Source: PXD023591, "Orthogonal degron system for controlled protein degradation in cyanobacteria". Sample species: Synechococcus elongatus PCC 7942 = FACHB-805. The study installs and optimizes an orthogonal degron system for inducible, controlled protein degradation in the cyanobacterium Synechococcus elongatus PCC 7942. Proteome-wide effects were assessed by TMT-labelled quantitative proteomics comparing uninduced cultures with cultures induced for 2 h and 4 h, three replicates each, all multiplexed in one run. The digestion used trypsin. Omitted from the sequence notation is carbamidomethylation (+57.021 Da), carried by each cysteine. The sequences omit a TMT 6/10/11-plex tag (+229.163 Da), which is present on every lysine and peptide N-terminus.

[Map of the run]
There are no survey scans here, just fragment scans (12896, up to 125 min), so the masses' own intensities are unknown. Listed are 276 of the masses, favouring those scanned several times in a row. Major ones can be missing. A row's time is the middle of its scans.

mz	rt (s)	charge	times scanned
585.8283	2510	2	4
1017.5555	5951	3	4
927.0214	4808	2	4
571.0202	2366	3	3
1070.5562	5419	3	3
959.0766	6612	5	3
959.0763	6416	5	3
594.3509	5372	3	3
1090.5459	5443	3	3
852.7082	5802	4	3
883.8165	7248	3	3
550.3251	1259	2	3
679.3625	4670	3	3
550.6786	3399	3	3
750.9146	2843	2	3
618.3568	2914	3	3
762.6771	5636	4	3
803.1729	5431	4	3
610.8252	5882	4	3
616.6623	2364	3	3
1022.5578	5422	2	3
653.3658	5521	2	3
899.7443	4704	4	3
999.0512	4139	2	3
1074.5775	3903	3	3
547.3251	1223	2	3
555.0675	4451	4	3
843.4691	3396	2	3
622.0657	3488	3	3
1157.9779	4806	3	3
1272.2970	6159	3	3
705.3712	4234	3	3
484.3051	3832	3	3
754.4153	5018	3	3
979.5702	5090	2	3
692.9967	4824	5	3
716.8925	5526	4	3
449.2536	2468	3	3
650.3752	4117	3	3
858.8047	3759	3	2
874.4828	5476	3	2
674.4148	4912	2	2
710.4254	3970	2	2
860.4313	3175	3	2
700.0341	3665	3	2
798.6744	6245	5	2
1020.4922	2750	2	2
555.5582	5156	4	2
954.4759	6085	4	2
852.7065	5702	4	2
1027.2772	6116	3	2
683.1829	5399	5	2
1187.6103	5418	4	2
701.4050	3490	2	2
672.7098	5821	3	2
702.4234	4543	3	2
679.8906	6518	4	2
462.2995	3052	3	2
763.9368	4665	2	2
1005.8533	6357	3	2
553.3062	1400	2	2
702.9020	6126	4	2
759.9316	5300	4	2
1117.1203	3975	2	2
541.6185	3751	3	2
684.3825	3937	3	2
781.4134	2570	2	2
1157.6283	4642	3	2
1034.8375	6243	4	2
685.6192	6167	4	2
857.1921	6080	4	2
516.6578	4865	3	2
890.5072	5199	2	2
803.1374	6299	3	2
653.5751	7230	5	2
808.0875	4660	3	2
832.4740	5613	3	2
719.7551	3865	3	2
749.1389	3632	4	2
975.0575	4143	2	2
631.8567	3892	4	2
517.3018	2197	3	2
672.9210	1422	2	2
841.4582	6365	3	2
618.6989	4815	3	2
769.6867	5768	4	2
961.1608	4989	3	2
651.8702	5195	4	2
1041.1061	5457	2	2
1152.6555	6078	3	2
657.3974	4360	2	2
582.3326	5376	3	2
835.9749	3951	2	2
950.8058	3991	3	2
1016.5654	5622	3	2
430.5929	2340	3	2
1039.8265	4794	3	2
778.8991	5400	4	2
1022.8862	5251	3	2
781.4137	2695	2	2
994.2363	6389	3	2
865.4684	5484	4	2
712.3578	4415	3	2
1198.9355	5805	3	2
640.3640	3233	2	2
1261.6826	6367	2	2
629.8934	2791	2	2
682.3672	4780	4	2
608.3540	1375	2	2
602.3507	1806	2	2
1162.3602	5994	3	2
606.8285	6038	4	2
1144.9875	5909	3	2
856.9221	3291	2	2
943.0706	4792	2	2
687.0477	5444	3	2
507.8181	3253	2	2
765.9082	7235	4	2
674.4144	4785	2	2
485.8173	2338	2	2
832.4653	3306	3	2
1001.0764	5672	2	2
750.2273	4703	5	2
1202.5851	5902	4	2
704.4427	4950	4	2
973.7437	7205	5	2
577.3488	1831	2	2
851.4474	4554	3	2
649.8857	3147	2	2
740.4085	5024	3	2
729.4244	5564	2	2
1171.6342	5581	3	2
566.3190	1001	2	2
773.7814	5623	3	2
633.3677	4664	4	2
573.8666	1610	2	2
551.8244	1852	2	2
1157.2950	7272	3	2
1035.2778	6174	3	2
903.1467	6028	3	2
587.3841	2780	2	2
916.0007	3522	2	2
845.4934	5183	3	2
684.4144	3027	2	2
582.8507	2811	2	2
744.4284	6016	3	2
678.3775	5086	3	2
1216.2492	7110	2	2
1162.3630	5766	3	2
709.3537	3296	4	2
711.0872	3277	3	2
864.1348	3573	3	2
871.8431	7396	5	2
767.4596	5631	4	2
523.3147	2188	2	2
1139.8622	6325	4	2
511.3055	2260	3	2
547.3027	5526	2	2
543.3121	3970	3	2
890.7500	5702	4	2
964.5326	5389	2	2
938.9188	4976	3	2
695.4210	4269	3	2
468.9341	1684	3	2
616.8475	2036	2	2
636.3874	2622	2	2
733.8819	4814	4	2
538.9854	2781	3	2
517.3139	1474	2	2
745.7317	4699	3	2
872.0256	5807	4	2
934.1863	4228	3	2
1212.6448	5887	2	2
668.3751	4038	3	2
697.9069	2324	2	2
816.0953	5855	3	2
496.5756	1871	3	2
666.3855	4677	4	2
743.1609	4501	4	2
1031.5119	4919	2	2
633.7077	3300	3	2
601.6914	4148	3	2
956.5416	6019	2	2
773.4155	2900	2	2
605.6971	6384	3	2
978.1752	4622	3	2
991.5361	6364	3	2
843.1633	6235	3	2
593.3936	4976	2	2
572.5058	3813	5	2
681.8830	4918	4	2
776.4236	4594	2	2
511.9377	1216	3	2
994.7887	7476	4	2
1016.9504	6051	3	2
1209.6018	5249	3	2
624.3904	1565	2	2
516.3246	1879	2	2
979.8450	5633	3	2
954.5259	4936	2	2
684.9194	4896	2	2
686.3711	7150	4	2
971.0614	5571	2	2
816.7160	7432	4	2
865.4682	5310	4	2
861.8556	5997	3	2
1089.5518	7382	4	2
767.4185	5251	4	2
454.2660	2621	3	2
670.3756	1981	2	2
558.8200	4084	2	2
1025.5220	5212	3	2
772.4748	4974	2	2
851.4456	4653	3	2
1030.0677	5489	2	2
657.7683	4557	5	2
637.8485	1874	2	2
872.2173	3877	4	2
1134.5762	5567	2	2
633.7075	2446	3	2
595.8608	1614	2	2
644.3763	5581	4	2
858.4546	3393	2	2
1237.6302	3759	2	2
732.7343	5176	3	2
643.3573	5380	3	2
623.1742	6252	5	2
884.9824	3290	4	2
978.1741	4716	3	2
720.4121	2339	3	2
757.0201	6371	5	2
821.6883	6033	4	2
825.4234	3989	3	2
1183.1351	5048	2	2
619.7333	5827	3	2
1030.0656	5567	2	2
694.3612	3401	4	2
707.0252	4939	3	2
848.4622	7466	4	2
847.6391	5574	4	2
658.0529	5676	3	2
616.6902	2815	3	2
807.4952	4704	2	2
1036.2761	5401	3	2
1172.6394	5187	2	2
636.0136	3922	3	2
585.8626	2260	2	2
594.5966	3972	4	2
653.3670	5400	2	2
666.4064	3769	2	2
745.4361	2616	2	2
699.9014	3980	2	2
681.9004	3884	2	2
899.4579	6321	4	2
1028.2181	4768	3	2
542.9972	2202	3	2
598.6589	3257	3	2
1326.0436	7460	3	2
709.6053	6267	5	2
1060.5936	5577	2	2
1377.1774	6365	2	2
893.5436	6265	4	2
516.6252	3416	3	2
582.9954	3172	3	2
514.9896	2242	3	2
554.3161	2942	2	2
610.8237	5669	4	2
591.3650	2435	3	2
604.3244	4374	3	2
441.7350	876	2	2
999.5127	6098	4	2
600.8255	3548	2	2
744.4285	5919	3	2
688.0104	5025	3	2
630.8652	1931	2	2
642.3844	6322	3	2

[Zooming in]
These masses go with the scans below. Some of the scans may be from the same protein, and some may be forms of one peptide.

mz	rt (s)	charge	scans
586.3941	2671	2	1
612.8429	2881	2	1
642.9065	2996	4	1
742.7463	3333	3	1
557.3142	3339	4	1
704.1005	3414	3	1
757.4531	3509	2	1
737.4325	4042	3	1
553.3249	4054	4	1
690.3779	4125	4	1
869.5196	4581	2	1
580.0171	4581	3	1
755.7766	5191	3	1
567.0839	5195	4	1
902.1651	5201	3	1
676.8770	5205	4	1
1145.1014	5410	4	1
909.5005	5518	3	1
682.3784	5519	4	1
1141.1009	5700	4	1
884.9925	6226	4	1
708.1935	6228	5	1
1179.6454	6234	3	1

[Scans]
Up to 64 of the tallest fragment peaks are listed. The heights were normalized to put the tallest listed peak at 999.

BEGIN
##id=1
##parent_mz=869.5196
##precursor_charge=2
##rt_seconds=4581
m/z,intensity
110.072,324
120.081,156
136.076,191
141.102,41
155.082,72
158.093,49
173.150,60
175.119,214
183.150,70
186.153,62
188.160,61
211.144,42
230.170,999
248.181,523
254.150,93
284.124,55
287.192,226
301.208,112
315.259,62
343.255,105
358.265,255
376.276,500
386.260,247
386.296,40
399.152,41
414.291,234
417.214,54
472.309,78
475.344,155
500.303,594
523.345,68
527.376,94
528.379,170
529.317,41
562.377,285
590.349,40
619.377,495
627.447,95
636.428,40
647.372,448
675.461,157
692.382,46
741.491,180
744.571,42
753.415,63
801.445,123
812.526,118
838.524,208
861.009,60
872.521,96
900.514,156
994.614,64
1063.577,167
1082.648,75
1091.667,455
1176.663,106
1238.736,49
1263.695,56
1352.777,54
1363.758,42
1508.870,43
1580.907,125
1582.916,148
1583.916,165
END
Leading candidate: GVNFPGVYLSVK, confident
Annotation: y1 +K at 376.28, y2 +V at 475.34, y3 +S at 562.38, y4 +L at 675.46, y5 +Y at 838.52, y7 +GV at 994.61, y8 +P at 1091.67, y9 +F at 1238.74, y10 +N at 1352.78, b1 +G at 287.19, b2 +V at 386.26, b3 +N at 500.30, b4 +F at 647.37, b6 +PG at 801.45, b7 +V at 900.51, b8 +Y at 1063.58, b9 +L at 1176.66, b10 +S at 1263.70, a2 at 358.27, a3 at 472.31, a4 at 619.38, a7 at 872.52, prec-NH3 2+ at 861.01, internal PG at 155.08, internal PGV at 254.15, internal PGVY at 417.21, Imm-F at 120.08, Imm-Y at 136.08, tag ion at 230.17

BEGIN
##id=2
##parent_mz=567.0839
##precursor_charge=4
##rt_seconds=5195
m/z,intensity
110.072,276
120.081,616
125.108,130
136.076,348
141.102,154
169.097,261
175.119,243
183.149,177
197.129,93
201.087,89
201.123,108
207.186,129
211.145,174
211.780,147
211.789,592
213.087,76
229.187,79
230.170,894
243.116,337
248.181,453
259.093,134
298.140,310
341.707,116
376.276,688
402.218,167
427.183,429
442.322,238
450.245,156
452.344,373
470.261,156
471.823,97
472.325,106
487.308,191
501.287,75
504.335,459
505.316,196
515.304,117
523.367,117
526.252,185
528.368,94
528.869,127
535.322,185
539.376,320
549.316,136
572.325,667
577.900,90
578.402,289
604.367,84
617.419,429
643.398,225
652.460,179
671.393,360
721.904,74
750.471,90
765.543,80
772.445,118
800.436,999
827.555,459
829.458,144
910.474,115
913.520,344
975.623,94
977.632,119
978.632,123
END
Leading candidate: GDLGVELPAEEVPILQK, confident
Annotation: y1 +K at 376.28, y2 +Q at 504.34, y3 +L at 617.42, y5 +PI at 827.56, b2 +GD at 402.22, b3 +L at 515.30, b4 +G at 572.33, b5 +V at 671.39, b6 +E at 800.44, b7 +L at 913.52, a3 at 487.31, a5 at 643.40, a6 at 772.45, internal PAE at 298.14, internal PAEE at 427.18, internal PAEEV at 526.25, tag ion at 230.17

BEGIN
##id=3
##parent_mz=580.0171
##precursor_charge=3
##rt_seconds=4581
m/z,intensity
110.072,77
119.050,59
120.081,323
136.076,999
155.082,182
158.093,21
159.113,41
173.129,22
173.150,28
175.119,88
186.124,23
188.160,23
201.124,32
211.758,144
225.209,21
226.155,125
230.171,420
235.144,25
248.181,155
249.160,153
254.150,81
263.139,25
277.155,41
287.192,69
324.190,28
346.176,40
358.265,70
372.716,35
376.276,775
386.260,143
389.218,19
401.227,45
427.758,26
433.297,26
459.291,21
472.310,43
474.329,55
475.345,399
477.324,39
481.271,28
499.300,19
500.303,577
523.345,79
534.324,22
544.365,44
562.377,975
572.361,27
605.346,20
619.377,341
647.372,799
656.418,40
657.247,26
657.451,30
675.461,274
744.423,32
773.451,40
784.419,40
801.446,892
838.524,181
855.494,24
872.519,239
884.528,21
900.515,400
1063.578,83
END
Same neutral mass as scan 1, in a different charge state and at about the same time. Shared peaks include that scan's b6, b7, b8, y1, y2, y3, y4 and y5.
Leading candidate: GVNFPGVYLSVK, confident
Annotation: y1 +K at 376.28, y2 +V at 475.35, y3 +S at 562.38, y4 +L at 675.46, y5 +Y at 838.52, b1 +G at 287.19, b2 +V at 386.26, b3 +N at 500.30, b4 +F at 647.37, b5 +P at 744.42, b6 +G at 801.45, b7 +V at 900.52, b8 +Y at 1063.58, y3-H2O at 544.37, y4-H2O at 657.45, b6-NH3 at 784.42, a2 at 358.27, a3 at 472.31, a4 at 619.38, a6 at 773.45, a7 at 872.52, internal PG at 155.08, internal LS-CO at 173.13, internal LS at 201.12, internal VY-CO at 235.14, internal YL-CO at 249.16, internal PGV at 254.15, internal VY at 263.14, internal YL at 277.16, Imm-F at 120.08, Imm-Y at 136.08, tag ion at 230.17

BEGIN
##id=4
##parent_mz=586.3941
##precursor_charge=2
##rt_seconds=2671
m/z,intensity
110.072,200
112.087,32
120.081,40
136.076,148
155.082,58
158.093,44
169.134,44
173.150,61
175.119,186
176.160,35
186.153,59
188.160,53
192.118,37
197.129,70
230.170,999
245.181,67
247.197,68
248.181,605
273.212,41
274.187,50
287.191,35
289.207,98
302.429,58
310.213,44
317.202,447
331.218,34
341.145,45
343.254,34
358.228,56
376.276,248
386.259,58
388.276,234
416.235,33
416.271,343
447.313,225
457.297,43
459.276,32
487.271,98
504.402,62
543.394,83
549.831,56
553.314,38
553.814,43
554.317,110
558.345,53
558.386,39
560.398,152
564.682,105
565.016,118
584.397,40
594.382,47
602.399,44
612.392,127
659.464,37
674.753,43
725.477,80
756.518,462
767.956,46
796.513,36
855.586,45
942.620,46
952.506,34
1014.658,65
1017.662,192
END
Leading candidate: SVPVIAK, confident
Annotation: y1 +K at 376.28, y2 +A at 447.31, y3 +I at 560.40, y4 +V at 659.46, y5 +P at 756.52, y6 +V at 855.59, b1 +S at 317.20, b2 +V at 416.27, b4 +PV at 612.39, b5 +I at 725.48, b6 +A at 796.51, b4-H2O at 594.38, a1 at 289.21, a2 at 388.28, a4 at 584.40, internal PVI at 310.21, tag ion at 230.17

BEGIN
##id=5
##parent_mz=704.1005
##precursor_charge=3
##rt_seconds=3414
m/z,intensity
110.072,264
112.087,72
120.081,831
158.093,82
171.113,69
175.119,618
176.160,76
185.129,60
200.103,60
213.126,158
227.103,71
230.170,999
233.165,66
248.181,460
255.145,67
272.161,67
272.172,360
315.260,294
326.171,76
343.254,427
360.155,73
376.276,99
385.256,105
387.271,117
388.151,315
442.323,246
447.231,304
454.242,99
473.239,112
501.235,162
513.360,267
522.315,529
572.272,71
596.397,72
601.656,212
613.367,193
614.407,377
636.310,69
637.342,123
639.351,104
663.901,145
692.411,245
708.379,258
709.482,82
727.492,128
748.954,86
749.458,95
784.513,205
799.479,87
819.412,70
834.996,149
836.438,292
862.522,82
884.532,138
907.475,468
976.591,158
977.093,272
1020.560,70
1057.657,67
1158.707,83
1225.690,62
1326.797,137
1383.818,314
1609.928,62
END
Leading candidate: IVATIGPATSKPEVLR, confident
Annotation: y1 +R at 175.12, y3 +VL at 387.27, y5 +PE at 613.37, y7 +SK at 1057.66, y8 +T at 1158.71, y10 +PA at 1326.80, y10 2+ at 663.90, y11 +G at 1383.82, y11 2+ at 692.41, y12 2+ +I at 748.95, y13 2+ +T at 799.48, y14 2+ +A at 835.00, y15 2+ +V at 884.53, b1 +I at 343.25, b2 +V at 442.32, b3 +A at 513.36, b4 +T at 614.41, b5 +I at 727.49, b6 +G at 784.51, b13 2+ at 862.52, y1-NH3 at 158.09, b4-H2O at 596.40, b5-H2O at 709.48, a1 at 315.26, internal VAT at 272.16, internal PEV at 326.17, Imm-R-NH3 at 112.09, tag ion at 230.17, y12 2+ isotope at 749.46

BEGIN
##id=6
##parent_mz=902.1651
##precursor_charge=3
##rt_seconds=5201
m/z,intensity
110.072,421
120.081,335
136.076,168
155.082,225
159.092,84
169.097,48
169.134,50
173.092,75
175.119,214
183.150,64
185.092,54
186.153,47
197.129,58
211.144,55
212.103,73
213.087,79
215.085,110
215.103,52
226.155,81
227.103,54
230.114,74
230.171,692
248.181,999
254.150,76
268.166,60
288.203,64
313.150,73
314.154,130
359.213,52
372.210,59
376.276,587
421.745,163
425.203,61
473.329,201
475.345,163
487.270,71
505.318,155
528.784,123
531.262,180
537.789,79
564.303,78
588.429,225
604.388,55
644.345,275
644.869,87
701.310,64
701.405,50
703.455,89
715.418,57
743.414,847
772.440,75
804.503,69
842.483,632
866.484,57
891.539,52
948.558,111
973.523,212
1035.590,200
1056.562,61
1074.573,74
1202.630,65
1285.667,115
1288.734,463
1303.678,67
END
Leading candidate: EGDLVVMTAGTLPGVSGSTDLVK, confident
Annotation: y1 +K at 376.28, y2 +V at 475.35, y3 +L at 588.43, y4 +D at 703.46, y5 +T at 804.50, y6 +S at 891.54, y7 +G at 948.56, y8 +S at 1035.59, y11 +PGV at 1288.73, y11 2+ at 644.87, y12 2+ +L at 701.41, y16 2+ at 866.48, b1 +E at 359.21, b3 +GD at 531.26, b4 +L at 644.35, b5 +V at 743.41, b6 +V at 842.48, b7 +M at 973.52, b8 +T at 1074.57, b10 +AG at 1202.63, b11 +T at 1303.68, b8-H2O at 1056.56, b11-H2O at 1285.67, a5 at 715.42, internal PG at 155.08, internal TA at 173.09, internal LP-CO at 183.15, internal LP at 211.14, internal TAG-H2O at 212.10, internal TAG at 230.11, internal PGV at 254.15, internal LPG at 268.17, tag ion at 230.17

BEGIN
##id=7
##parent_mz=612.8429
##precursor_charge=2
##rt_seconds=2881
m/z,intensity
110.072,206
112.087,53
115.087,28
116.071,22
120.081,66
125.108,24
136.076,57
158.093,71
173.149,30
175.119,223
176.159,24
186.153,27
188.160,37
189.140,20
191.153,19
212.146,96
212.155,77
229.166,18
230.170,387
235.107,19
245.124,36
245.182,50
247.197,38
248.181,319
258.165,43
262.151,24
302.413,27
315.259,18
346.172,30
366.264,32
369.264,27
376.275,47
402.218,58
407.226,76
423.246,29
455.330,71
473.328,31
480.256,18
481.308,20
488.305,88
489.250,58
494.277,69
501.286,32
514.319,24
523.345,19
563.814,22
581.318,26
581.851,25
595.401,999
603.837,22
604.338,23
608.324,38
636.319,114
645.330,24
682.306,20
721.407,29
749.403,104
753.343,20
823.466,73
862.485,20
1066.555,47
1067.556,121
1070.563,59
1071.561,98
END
Leading candidate: GDSFILTSR, confident
Annotation: y1 +R at 175.12, y2 +S at 262.15, y7 at 823.47, b2 +GD at 402.22, b3 +S at 489.25, b4 +F at 636.32, b5 +I at 749.40, b6 +L at 862.49, y1-NH3 at 158.09, y2-NH3 at 245.12, y3-NH3 at 346.17, a4 at 608.32, a5 at 721.41, prec-H2O 2+ at 603.84, Imm-R-NH3 at 112.09, Imm-F at 120.08, tag ion at 230.17, prec-H2O 2+ isotope at 604.34

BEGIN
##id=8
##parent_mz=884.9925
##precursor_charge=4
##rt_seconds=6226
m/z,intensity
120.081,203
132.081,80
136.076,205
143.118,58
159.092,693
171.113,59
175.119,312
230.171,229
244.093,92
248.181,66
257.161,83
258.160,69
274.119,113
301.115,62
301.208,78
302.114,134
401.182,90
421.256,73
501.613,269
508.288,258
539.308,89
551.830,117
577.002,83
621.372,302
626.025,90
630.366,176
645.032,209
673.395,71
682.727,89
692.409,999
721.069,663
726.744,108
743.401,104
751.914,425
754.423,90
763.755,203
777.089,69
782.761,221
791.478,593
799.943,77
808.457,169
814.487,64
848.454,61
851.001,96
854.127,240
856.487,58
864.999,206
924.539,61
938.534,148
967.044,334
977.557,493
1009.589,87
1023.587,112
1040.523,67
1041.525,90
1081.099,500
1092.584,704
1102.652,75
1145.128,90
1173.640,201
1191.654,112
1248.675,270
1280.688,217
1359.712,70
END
Leading candidate: ALTDKDREDLIFGLDQGVDWVALSFVR, fairly confident
Annotation: y1 +R at 175.12, y3 +FV at 421.26, y4 +S at 508.29, y5 +L at 621.37, y6 +A at 692.41, y7 +V at 791.48, y8 +W at 977.56, y9 +D at 1092.58, y10 +V at 1191.65, y11 +G at 1248.68, b1 +A at 301.21, b4 +LTD at 630.37, b6 +KD at 1102.65, b6 2+ at 551.83, b9 2+ +RED at 751.91, b9 3+ at 501.61, b10 2+ +L at 808.46, b10 3+ at 539.31, b11 2+ +I at 865.00, b11 3+ at 577.00, b12 2+ +F at 938.53, b12 3+ at 626.03, b13 2+ +G at 967.04, b13 3+ at 645.03, b14 2+ +L at 1023.59, b14 3+ at 682.73, b15 2+ +D at 1081.10, b15 3+ at 721.07, b16 2+ +Q at 1145.13, b16 3+ at 763.76, b17 2+ +G at 1173.64, b17 3+ at 782.76, b19 2+ +VD at 1280.69, b19 3+ at 854.13, y2-NH3 at 257.16, y12-NH3 at 1359.71, b9-NH3 2+ at 743.40, b10-NH3 2+ at 799.94, b11-NH3 2+ at 856.49, internal GL-CO at 143.12, internal GL at 171.11, internal DQ at 244.09, internal DW-CO at 274.12, internal DQG at 301.12, internal DW at 302.11, internal VDW at 401.18, Imm-F at 120.08, Imm-W at 159.09, tag ion at 230.17

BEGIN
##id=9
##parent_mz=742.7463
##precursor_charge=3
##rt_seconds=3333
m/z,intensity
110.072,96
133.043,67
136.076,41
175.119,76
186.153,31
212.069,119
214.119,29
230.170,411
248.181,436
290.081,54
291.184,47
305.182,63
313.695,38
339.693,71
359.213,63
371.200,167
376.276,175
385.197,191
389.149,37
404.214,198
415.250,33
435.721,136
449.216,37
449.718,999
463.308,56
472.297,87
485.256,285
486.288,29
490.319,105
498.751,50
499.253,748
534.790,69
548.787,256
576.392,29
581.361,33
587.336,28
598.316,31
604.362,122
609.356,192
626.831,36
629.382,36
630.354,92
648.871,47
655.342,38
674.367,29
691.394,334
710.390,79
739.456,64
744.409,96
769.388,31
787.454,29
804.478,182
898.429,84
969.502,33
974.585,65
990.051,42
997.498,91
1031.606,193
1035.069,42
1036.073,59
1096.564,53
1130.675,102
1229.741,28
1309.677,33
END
Leading candidate: ELHCEVVVGGILSNNK, confident
Annotation: y1 +K at 376.28, y2 +N at 490.32, y3 +N at 604.36, y4 +S at 691.39, y5 +L at 804.48, y7 +GI at 974.59, y8 +G at 1031.61, y9 +V at 1130.68, y10 +V at 1229.74, b1 +E at 359.21, b2 +L at 472.30, b3 +H at 609.36, b3 2+ at 305.18, b4 +C at 769.39, b4 2+ at 385.20, b5 +E at 898.43, b5 2+ at 449.72, b6 +V at 997.50, b6 2+ at 499.25, b7 +V at 1096.56, b7 2+ at 548.79, b8 2+ +V at 598.32, b9 2+ +G at 626.83, b10 +G at 1309.68, b10 2+ at 655.34, y3-NH3 at 587.34, y4-NH3 at 674.37, y5-NH3 at 787.45, a3 at 581.36, a6 at 969.50, internal VGG at 214.12, internal CE at 290.08, internal CEV at 389.15, Imm-H at 110.07, Imm-C(cam) at 133.04, tag ion at 230.17

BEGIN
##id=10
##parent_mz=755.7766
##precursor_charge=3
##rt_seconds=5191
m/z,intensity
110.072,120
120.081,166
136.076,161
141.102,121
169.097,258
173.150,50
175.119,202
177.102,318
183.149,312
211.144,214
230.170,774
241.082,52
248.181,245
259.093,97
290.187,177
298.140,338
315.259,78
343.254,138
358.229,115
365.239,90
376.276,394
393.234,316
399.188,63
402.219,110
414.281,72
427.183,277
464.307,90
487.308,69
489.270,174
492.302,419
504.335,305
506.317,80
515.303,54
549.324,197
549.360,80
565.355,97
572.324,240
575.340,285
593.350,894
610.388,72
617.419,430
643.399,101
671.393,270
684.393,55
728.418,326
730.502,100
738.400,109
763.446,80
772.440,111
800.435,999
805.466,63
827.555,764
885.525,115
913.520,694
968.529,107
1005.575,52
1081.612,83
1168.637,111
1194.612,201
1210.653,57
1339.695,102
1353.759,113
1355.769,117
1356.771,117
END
Same neutral mass as scan 2, at another charge and at about the same time. Shared peaks include scan 2's b4, b5, b6, b7, y1, y2, y3 and y5.
Leading candidate: GDLGVELPAEEVPILQK, confident
Annotation: y1 +K at 376.28, y2 +Q at 504.34, y3 +L at 617.42, y4 +I at 730.50, y5 +P at 827.56, y5 2+ at 414.28, b2 +GD at 402.22, b3 +L at 515.30, b4 +G at 572.32, b5 +V at 671.39, b6 +E at 800.44, b7 +L at 913.52, b9 +PA at 1081.61, b10 +E at 1210.65, b11 +E at 1339.70, a3 at 487.31, a5 at 643.40, a6 at 772.44, a7 at 885.53, internal PAE at 298.14, internal PAEE at 427.18, tag ion at 230.17

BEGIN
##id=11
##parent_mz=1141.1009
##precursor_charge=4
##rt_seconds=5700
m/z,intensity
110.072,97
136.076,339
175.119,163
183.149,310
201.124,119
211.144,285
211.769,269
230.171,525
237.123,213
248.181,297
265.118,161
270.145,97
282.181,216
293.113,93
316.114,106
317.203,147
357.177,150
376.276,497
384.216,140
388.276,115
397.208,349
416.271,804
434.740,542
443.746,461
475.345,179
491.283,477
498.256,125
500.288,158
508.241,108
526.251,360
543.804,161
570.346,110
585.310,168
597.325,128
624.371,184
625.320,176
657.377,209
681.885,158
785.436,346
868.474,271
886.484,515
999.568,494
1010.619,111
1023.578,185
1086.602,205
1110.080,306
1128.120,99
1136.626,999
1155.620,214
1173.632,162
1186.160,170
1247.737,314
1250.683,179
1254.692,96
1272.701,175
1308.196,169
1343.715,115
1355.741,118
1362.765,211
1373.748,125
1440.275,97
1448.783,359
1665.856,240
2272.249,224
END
Leading candidate: SVPGSQTISSVTYEPLADEVPEGATILLDDGRVEMTVVK, confident
Annotation: y1 +K at 376.28, y2 +V at 475.35, y9 at 1247.74, y9 2+ at 624.37, y10 +D at 1362.77, y10 2+ at 681.89, y17 2+ at 1023.58, y19 +PE at 2272.25, y19 2+ at 1136.63, y20 2+ +V at 1186.16, y21 2+ +E at 1250.68, y22 2+ +D at 1308.20, y23 2+ +A at 1343.72, y25 2+ +PL at 1448.78, b1 +S at 317.20, b2 +V at 416.27, b4 +PG at 570.35, b5 +S at 657.38, b6 +Q at 785.44, b7 +T at 886.48, b8 +I at 999.57, b9 +S at 1086.60, b10 +S at 1173.63, b11 +V at 1272.70, b12 +T at 1373.75, b14 +YE at 1665.86, y19-NH3 2+ at 1128.12, y25-NH3 2+ at 1440.28, b7-H2O at 868.47, b10-H2O at 1155.62, b11-H2O at 1254.69, b12-H2O at 1355.74, a2 at 388.28, internal PL-CO at 183.15, internal IS at 201.12, internal PL at 211.14, internal TY-CO at 237.12, internal TY at 265.12, internal PLA at 282.18, internal YE at 293.11, internal ADE at 316.11, internal PLAD at 397.21, internal PLADE at 526.25, internal PLADEV at 625.32, Imm-Y at 136.08, tag ion at 230.17

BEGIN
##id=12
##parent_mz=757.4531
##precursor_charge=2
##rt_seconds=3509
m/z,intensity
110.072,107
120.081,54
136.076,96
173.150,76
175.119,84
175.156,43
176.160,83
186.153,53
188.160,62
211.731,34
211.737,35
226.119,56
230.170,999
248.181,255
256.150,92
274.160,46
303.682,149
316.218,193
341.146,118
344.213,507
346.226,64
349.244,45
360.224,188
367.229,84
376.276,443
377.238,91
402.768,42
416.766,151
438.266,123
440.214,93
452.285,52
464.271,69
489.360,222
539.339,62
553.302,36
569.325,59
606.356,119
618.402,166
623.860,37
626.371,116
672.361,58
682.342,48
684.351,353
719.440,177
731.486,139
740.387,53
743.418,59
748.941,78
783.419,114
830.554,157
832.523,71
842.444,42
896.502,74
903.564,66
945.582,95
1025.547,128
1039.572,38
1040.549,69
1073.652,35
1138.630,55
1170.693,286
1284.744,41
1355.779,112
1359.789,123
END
Leading candidate: NPQDVLEIK, confident
Annotation: y1 +K at 376.28, y2 +I at 489.36, y3 +E at 618.40, y4 +L at 731.49, y5 +V at 830.55, y6 +D at 945.58, y8 +PQ at 1170.69, b1 +N at 344.21, b3 +PQ at 569.33, b4 +D at 684.35, b5 +V at 783.42, b6 +L at 896.50, b7 +E at 1025.55, b8 +I at 1138.63, a1 at 316.22, prec-NH3 2+ at 748.94, internal PQD at 341.15, internal PQDV at 440.21, internal PQDVL at 553.30, internal PQDVLE at 682.34, tag ion at 230.17

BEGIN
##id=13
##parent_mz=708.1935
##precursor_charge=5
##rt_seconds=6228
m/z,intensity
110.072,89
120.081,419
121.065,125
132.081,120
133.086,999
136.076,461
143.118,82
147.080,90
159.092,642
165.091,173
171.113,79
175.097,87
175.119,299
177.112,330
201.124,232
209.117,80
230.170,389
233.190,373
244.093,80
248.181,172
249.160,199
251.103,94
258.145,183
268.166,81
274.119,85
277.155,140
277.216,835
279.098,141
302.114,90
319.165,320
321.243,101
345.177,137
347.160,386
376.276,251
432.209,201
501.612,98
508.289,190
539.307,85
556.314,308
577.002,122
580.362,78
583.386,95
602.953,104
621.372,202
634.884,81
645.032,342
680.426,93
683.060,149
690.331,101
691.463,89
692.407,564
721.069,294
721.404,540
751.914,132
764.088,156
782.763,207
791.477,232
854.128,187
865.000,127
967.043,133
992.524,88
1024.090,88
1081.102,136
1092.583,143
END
The same neutral mass as scan 8, in a different charge state and at about the same time. Recurring here: scan 8's b17 3+, b19 3+, y1, y4, y5, y6, y7 and y9.
Leading candidate: ALTDKDREDLIFGLDQGVDWVALSFVR, confident
Annotation: y1 +R at 175.12, y4 +SFV at 508.29, y5 +L at 621.37, y6 +A at 692.41, y7 +V at 791.48, y9 +DW at 1092.58, b9 2+ at 751.91, b9 3+ at 501.61, b10 3+ +L at 539.31, b11 2+ +I at 865.00, b11 3+ at 577.00, b13 2+ +FG at 967.04, b13 3+ at 645.03, b15 2+ +LD at 1081.10, b15 3+ at 721.07, b17 3+ +QG at 782.76, b19 3+ +VD at 854.13, Imm-F at 120.08, Imm-W at 159.09, tag ion at 230.17, b15 3+ isotope at 721.40

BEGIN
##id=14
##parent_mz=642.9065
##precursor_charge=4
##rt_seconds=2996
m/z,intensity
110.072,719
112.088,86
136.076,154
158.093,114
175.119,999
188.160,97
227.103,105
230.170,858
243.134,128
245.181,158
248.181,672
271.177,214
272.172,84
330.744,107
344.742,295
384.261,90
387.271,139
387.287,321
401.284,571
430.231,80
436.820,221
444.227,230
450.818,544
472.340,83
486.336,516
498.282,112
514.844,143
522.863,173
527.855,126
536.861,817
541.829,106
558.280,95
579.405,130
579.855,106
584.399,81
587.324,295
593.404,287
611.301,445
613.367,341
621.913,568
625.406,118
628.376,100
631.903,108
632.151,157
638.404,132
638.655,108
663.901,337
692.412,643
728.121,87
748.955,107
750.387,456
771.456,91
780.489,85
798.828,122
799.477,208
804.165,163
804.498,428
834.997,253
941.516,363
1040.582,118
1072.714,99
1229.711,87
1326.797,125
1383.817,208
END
Relative to scan 5, this peptide measures about 458.32 Da heavier. Shared peaks include scan 5's y5, y10, y10 2+, y11, y11 2+, y12 2+, y13 2+ and y14 2+. Moved by the same mass: that scan's b4 to 1072.71 (b6 here).
Leading candidate: TKIVATIGPATSKPEVLR, confident
Annotation: y1 +R at 175.12, y3 +VL at 387.27, y5 +PE at 613.37, y8 2+ +TSK at 579.86, y10 +PA at 1326.80, y10 2+ at 663.90, y11 +G at 1383.82, y11 2+ at 692.41, y12 2+ +I at 748.96, y13 2+ +T at 799.48, y14 2+ +A at 835.00, b2 2+ +TK at 344.74, b3 2+ +I at 401.28, b4 2+ +V at 450.82, b5 2+ +A at 486.34, b6 +T at 1072.71, b6 2+ at 536.86, b7 2+ +I at 593.40, b8 2+ +G at 621.91, b15 3+ at 728.12, y1-NH3 at 158.09, y2-NH3 at 271.18, b6-H2O 2+ at 527.86, b7-H2O 2+ at 584.40, prec-H2O 4+ at 638.40, prec-NH3 4+ at 638.66, internal PE at 227.10, Imm-R-NH3 at 112.09, tag ion at 230.17

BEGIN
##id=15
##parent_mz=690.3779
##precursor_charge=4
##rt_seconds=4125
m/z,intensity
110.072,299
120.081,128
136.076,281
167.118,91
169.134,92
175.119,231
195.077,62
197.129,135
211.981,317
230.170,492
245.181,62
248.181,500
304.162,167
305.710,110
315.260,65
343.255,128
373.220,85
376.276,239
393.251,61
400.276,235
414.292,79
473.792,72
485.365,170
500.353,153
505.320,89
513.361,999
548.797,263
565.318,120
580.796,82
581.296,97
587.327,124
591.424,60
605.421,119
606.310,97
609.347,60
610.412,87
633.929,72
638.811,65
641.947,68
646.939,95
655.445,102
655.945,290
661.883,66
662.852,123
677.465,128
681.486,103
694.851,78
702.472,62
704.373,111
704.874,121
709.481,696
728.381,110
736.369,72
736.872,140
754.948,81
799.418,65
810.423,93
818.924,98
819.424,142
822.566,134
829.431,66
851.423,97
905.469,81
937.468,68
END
Leading candidate: LGIPVITATQM[+15.9949]LDSM[+15.9949]VSNPRPTR, fairly confident
Annotation: y1 +R at 175.12, y3 +PT at 373.22, y10 2+ at 580.80, y12 2+ +LD at 694.85, b1 +L at 343.26, b2 +G at 400.28, b3 +I at 513.36, b4 +P at 610.41, b5 +V at 709.48, b6 +I at 822.57, y5-NH3 at 609.35, y7-NH3 at 810.42, y10-CH4SO 2+ at 548.80, y12-CH4SO 2+ at 662.85, a1 at 315.26, a3 at 485.37, a5 at 681.49, tag ion at 230.17, y10 2+ isotope at 581.30

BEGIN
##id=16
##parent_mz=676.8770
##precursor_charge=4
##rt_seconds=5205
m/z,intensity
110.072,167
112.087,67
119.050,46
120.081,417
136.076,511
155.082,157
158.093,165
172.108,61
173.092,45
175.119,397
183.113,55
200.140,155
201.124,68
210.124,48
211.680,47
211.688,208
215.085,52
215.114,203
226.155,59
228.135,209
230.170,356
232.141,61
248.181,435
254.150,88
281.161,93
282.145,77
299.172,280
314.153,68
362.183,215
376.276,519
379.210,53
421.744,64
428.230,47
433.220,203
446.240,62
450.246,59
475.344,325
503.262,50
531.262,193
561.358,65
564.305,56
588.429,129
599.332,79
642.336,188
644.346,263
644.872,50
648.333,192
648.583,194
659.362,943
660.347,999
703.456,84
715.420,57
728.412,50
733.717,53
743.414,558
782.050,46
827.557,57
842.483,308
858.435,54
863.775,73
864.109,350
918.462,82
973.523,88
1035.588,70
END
The same neutral mass as scan 6, in a different charge state and at about the same time. Recurring here: scan 6's b6, b7, y1, y2, y3, y4, y8 and y11 2+.
Leading candidate: EGDLVVMTAGTLPGVSGSTDLVK, confident
Annotation: y1 +K at 376.28, y2 +V at 475.34, y3 +L at 588.43, y4 +D at 703.46, y8 at 1035.59, y11 2+ +PGV at 644.87, b3 +EGD at 531.26, b4 +L at 644.35, b5 +V at 743.41, b6 +V at 842.48, b7 +M at 973.52, a3 at 503.26, a5 at 715.42, internal PGV at 254.15, tag ion at 230.17

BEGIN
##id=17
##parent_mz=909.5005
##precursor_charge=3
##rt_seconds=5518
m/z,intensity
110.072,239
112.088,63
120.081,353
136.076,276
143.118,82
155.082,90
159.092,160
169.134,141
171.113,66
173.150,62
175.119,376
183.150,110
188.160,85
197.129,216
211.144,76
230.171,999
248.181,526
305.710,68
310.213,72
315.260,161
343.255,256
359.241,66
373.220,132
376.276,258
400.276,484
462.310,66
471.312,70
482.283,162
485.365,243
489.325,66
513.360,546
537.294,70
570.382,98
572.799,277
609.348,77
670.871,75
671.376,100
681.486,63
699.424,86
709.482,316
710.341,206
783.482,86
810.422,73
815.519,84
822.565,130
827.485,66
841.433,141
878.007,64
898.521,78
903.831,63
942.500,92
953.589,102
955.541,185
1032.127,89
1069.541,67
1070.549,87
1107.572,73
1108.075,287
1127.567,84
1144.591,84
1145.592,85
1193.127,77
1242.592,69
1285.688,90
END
Against scan 15, the neutral mass is about 32.00 Da lighter. Shared peaks include scan 15's b1, b2, b3, b5, b6, y1 and y3.
Leading candidate: LGIPVITATQMLDSMVSNPRPTR, fairly confident
Annotation: y1 +R at 175.12, y3 +PT at 373.22, y10 at 1144.59, y10 2+ at 572.80, y20 2+ at 1107.57, b1 +L at 343.26, b2 +G at 400.28, b3 +I at 513.36, b5 +PV at 709.48, b6 +I at 822.57, y5-NH3 at 609.35, y7-NH3 at 810.42, y10-NH3 at 1127.57, y11-NH3 at 1242.59, a1 at 315.26, a3 at 485.37, a5 at 681.49, prec-NH3 3+ at 903.83, internal IPV at 310.21, Imm-R-NH3 at 112.09, tag ion at 230.17, y10 isotope at 1145.59

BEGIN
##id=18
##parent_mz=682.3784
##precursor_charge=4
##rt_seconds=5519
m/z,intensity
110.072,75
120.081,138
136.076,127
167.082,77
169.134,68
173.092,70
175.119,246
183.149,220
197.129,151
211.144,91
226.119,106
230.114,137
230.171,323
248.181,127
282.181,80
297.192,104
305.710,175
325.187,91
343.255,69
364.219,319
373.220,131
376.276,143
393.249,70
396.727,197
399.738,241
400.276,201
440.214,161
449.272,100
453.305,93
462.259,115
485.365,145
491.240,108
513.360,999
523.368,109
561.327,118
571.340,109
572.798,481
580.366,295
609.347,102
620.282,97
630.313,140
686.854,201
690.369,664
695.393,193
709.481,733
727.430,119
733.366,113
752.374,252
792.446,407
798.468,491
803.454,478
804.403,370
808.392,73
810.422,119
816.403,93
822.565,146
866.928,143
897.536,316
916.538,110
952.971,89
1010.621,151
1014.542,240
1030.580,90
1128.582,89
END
Same neutral mass as scan 17, at another charge and at about the same time. The peaks in common include that scan's b1, b2, b3, b5, b6, y1, y3 and y10 2+.
Leading candidate: LGIPVITATQMLDSMVSNPRPTR, confident
Annotation: y1 +R at 175.12, y3 +PT at 373.22, y10 2+ at 572.80, y11 2+ +D at 630.31, y12 2+ +L at 686.85, y13 2+ +M at 752.37, y14 2+ +Q at 816.40, y15 2+ +T at 866.93, y17 2+ +TA at 952.97, b1 +L at 343.26, b2 +G at 400.28, b3 +I at 513.36, b5 +PV at 709.48, b6 +I at 822.57, y5-NH3 at 609.35, y7-NH3 at 810.42, a3 at 485.37, tag ion at 230.17
Probably co-isolated: MTVELINPIAIEQGMR [z=3] - b2 at 462.26, y4 at 491.24, b3 at 561.33, y5 at 620.28, b4 at 690.37, y6 at 733.37, b5 at 803.45, y7 at 804.40, b6 at 916.54, y9 at 1014.54, b7 at 1030.58, y10 at 1128.58

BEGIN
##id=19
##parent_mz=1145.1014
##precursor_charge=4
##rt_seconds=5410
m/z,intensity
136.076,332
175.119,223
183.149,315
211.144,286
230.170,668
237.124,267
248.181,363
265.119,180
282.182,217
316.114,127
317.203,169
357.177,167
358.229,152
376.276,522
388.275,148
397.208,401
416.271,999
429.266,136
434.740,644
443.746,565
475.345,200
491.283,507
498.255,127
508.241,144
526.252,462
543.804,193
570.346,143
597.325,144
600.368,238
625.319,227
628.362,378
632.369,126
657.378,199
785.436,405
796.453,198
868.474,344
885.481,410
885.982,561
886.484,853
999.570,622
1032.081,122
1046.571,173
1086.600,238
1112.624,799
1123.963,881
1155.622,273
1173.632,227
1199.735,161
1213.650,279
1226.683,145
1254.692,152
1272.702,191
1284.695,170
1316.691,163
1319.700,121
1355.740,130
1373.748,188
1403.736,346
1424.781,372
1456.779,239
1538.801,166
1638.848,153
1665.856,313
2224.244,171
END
Against scan 11, this peptide measures about 16.00 Da heavier. The peaks in common include scan 11's b8, b9, b10, b11, b12, b14, y1 and y2. Shifted by that mass, divided by the ion's charge: scan 11's y9 2+ to 632.37, y25 2+ to 1456.78.
Leading candidate: SVPGSQTISSVTYEPLADEVPEGATILLDDGRVEM[+15.9949]TVVK, fairly confident
Annotation: y1 +K at 376.28, y2 +V at 475.35, y9 2+ at 632.37, y25 2+ at 1456.78, b1 +S at 317.20, b2 +V at 416.27, b4 +PG at 570.35, b5 +S at 657.38, b6 +Q at 785.44, b7 +T at 886.48, b8 +I at 999.57, b9 +S at 1086.60, b10 +S at 1173.63, b11 +V at 1272.70, b12 +T at 1373.75, b14 +YE at 1665.86, y9-CH4SO at 1199.74, y9-CH4SO 2+ at 600.37, y19-CH4SO at 2224.24, y25-CH4SO 2+ at 1424.78, b7-H2O at 868.47, b10-H2O at 1155.62, b11-H2O at 1254.69, b12-H2O at 1355.74, a2 at 388.28, internal PLA at 282.18, internal ADE at 316.11, internal PLAD at 397.21, internal PLADE at 526.25, internal PLADEV at 625.32, Imm-Y at 136.08, tag ion at 230.17

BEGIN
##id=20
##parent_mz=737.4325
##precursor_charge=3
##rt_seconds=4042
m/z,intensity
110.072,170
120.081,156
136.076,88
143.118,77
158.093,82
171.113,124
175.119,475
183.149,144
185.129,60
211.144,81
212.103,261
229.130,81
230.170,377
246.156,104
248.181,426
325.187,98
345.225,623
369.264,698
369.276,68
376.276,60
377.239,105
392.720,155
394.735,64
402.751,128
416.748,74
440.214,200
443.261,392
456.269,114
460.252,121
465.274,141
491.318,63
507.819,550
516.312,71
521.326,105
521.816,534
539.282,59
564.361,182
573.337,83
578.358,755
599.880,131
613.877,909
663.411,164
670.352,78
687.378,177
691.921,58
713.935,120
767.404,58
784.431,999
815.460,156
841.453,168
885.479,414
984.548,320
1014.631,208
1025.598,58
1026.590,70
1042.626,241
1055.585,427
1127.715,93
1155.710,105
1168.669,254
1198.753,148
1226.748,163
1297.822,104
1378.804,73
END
Leading candidate: FRPTTPILAVTPNIDVAR, confident
Annotation: y1 +R at 175.12, y2 +A at 246.16, y3 +V at 345.23, y4 +D at 460.25, y5 +I at 573.34, y6 +N at 687.38, y7 +P at 784.43, y7 2+ at 392.72, y8 +T at 885.48, y9 +V at 984.55, y10 +A at 1055.59, y11 +L at 1168.67, y13 +PI at 1378.80, b1 +F at 377.24, b5 2+ at 416.75, b6 2+ +P at 465.27, b7 +I at 1042.63, b7 2+ at 521.82, b8 +L at 1155.71, b8 2+ at 578.36, b9 +A at 1226.75, b9 2+ at 613.88, b10 2+ +V at 663.41, b11 2+ +T at 713.94, y1-NH3 at 158.09, y2-NH3 at 229.13, y6-NH3 at 670.35, y7-NH3 at 767.40, b2-NH3 at 516.31, b5-NH3 at 815.46, b6-H2O 2+ at 456.27, b7-NH3 at 1025.60, a7 at 1014.63, a8 at 1127.72, a9 at 1198.75, internal AV-CO at 143.12, internal AV at 171.11, internal PI-CO at 183.15, internal LA at 185.13, internal PI at 211.14, internal PN at 212.10, internal PNI at 325.19, internal PNID at 440.21, internal PNIDV at 539.28, Imm-F at 120.08, tag ion at 230.17

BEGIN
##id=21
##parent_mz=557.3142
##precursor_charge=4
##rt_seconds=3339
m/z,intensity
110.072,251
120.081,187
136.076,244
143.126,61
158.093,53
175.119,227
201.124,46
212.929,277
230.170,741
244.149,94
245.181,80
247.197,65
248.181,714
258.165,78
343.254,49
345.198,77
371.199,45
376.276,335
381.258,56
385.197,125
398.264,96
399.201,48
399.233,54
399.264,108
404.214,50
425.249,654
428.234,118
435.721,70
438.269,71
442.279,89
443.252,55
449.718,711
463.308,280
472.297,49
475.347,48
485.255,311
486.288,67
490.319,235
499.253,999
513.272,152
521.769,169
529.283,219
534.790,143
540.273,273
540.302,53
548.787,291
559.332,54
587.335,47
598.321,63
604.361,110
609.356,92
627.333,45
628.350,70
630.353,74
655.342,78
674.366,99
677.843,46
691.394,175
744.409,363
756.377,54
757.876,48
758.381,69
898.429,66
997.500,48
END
The same neutral mass as scan 9, in a different charge state and at about the same time. Shared peaks include that scan's b6 2+, b7 2+, b8 2+, b10 2+, y1, y2, y3 and y4.
Leading candidate: ELHCEVVVGGILSNNK, confident
Annotation: y1 +K at 376.28, y2 +N at 490.32, y3 +N at 604.36, y4 +S at 691.39, b2 +EL at 472.30, b3 +H at 609.36, b4 2+ +C at 385.20, b5 +E at 898.43, b5 2+ at 449.72, b6 +V at 997.50, b6 2+ at 499.25, b7 2+ +V at 548.79, b8 2+ +V at 598.32, b10 2+ +GG at 655.34, y3-NH3 at 587.34, y4-NH3 at 674.37, Imm-H at 110.07, tag ion at 230.17

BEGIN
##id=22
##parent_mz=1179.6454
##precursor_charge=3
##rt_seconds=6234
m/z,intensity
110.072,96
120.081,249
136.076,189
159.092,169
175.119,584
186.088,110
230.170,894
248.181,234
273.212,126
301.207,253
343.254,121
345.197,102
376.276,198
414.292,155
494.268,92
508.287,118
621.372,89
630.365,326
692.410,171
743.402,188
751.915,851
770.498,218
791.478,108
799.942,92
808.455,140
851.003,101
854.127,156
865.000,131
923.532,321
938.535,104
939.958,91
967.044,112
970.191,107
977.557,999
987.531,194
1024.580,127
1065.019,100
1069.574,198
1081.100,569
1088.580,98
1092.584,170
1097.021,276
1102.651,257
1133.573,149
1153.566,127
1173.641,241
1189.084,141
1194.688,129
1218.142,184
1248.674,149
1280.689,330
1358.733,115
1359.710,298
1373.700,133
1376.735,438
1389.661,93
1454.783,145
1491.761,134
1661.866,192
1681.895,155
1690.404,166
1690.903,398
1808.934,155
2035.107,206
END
The same neutral mass as scan 13, in a different charge state and at about the same time. Shared peaks include scan 13's b13 2+, b15 2+, y1, y4, y5, y6, y7 and y9.
Leading candidate: ALTDKDREDLIFGLDQGVDWVALSFVR, confident
Annotation: y1 +R at 175.12, y4 +SFV at 508.29, y5 +L at 621.37, y6 +A at 692.41, y7 +V at 791.48, y8 +W at 977.56, y9 +D at 1092.58, y11 +GV at 1248.67, y12 +Q at 1376.74, y13 +D at 1491.76, y15 +GL at 1661.87, y16 +F at 1808.93, y18 +LI at 2035.11, y21 2+ +RED at 1218.14, b1 +A at 301.21, b2 +L at 414.29, b4 +TD at 630.37, b6 +KD at 1102.65, b9 2+ +RED at 751.92, b10 2+ +L at 808.46, b11 2+ +I at 865.00, b12 2+ +F at 938.54, b13 2+ +G at 967.04, b15 2+ +LD at 1081.10, b17 2+ +QG at 1173.64, b19 2+ +VD at 1280.69, b26 2+ at 1681.90, y12-H2O at 1358.73, y12-NH3 at 1359.71, b9-NH3 2+ at 743.40, b10-NH3 2+ at 799.94, a1 at 273.21, internal QG at 186.09, Imm-F at 120.08, Imm-W at 159.09, tag ion at 230.17

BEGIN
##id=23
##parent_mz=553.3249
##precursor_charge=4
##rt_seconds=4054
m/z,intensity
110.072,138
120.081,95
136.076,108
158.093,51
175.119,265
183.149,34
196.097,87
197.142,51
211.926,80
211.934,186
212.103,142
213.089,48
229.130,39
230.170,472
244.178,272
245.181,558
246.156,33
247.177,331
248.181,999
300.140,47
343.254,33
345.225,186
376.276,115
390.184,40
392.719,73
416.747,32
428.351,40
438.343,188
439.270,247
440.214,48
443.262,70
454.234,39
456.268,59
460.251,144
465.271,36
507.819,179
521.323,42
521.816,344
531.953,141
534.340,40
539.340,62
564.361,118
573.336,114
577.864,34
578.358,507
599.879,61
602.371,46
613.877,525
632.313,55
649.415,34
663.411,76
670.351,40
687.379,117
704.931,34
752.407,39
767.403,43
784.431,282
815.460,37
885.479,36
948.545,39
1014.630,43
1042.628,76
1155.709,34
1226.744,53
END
Same neutral mass as scan 20, in a different charge state and at about the same time. Shared peaks include that scan's y2, y3, y4, y5, y6, y7, y7 2+ and y8.
Leading candidate: FRPTTPILAVTPNIDVAR, confident
Annotation: y1 +R at 175.12, y2 +A at 246.16, y3 +V at 345.23, y4 +D at 460.25, y5 +I at 573.34, y6 +N at 687.38, y7 +P at 784.43, y7 2+ at 392.72, y8 +T at 885.48, b5 2+ at 416.75, b6 2+ +P at 465.27, b7 +I at 1042.63, b7 2+ at 521.82, b8 +L at 1155.71, b8 2+ at 578.36, b9 +A at 1226.74, b9 2+ at 613.88, b10 2+ +V at 663.41, y1-NH3 at 158.09, y2-NH3 at 229.13, y6-NH3 at 670.35, y7-NH3 at 767.40, b5-NH3 at 815.46, b6-H2O 2+ at 456.27, b11-H2O 2+ at 704.93, a7 at 1014.63, internal PNID at 440.21, Imm-F at 120.08, tag ion at 230.17

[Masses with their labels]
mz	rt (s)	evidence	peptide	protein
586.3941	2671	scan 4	SVPVIAK	Pyruvate kinase (Q31S39)
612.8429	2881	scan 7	GDSFILTSR	Pyruvate kinase (Q31S39)
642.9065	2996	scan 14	TKIVATIGPATSKPEVLR	Pyruvate kinase (Q31S39)
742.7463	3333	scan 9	ELHCEVVVGGILSNNK	Pyruvate kinase (Q31S39)
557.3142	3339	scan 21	ELHCEVVVGGILSNNK	Pyruvate kinase (Q31S39)
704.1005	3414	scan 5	IVATIGPATSKPEVLR	Pyruvate kinase (Q31S39)
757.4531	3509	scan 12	NPQDVLEIK	Pyruvate kinase (Q31S39)
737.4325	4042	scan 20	FRPTTPILAVTPNIDVAR	Pyruvate kinase (Q31S39)
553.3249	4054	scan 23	FRPTTPILAVTPNIDVAR	Pyruvate kinase (Q31S39)
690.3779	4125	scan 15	LGIPVITATQM[+15.9949]LDSM[+15.9949]VSNPRPTR	Pyruvate kinase (Q31S39)
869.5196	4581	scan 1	GVNFPGVYLSVK	Pyruvate kinase (Q31S39)
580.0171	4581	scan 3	GVNFPGVYLSVK	Pyruvate kinase (Q31S39)
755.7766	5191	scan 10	GDLGVELPAEEVPILQK	Pyruvate kinase (Q31S39)
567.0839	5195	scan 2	GDLGVELPAEEVPILQK	Pyruvate kinase (Q31S39)
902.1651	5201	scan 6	EGDLVVMTAGTLPGVSGSTDLVK	Pyruvate kinase (Q31S39)
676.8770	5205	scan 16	EGDLVVMTAGTLPGVSGSTDLVK	Pyruvate kinase (Q31S39)
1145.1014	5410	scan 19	SVPGSQTISSVTYEPLADEVPEGATILLDDGRVEM[+15.9949]TVVK	Pyruvate kinase (Q31S39)
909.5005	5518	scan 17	LGIPVITATQMLDSMVSNPRPTR	Pyruvate kinase (Q31S39)
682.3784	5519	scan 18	LGIPVITATQMLDSMVSNPRPTR	Pyruvate kinase (Q31S39)
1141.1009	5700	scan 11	SVPGSQTISSVTYEPLADEVPEGATILLDDGRVEMTVVK	Pyruvate kinase (Q31S39)
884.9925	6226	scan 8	ALTDKDREDLIFGLDQGVDWVALSFVR	Pyruvate kinase (Q31S39)
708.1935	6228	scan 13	ALTDKDREDLIFGLDQGVDWVALSFVR	Pyruvate kinase (Q31S39)
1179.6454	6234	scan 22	ALTDKDREDLIFGLDQGVDWVALSFVR	Pyruvate kinase (Q31S39)

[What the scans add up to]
- Scans 1, 2, 3, 4, 5, 6, 7, 8, 9, 10, 11, 12, 13, 14, 15, 16, 17, 18, 19, 20, 21, 22 and 23: 13 peptides of Pyruvate kinase (Synpcc7942_0098, Q31S39). These scans cover residues 10-27, 93-140, 147-210, 219-225, 250-266, 275-297, 393-410 and 448-470 of its 594 residues.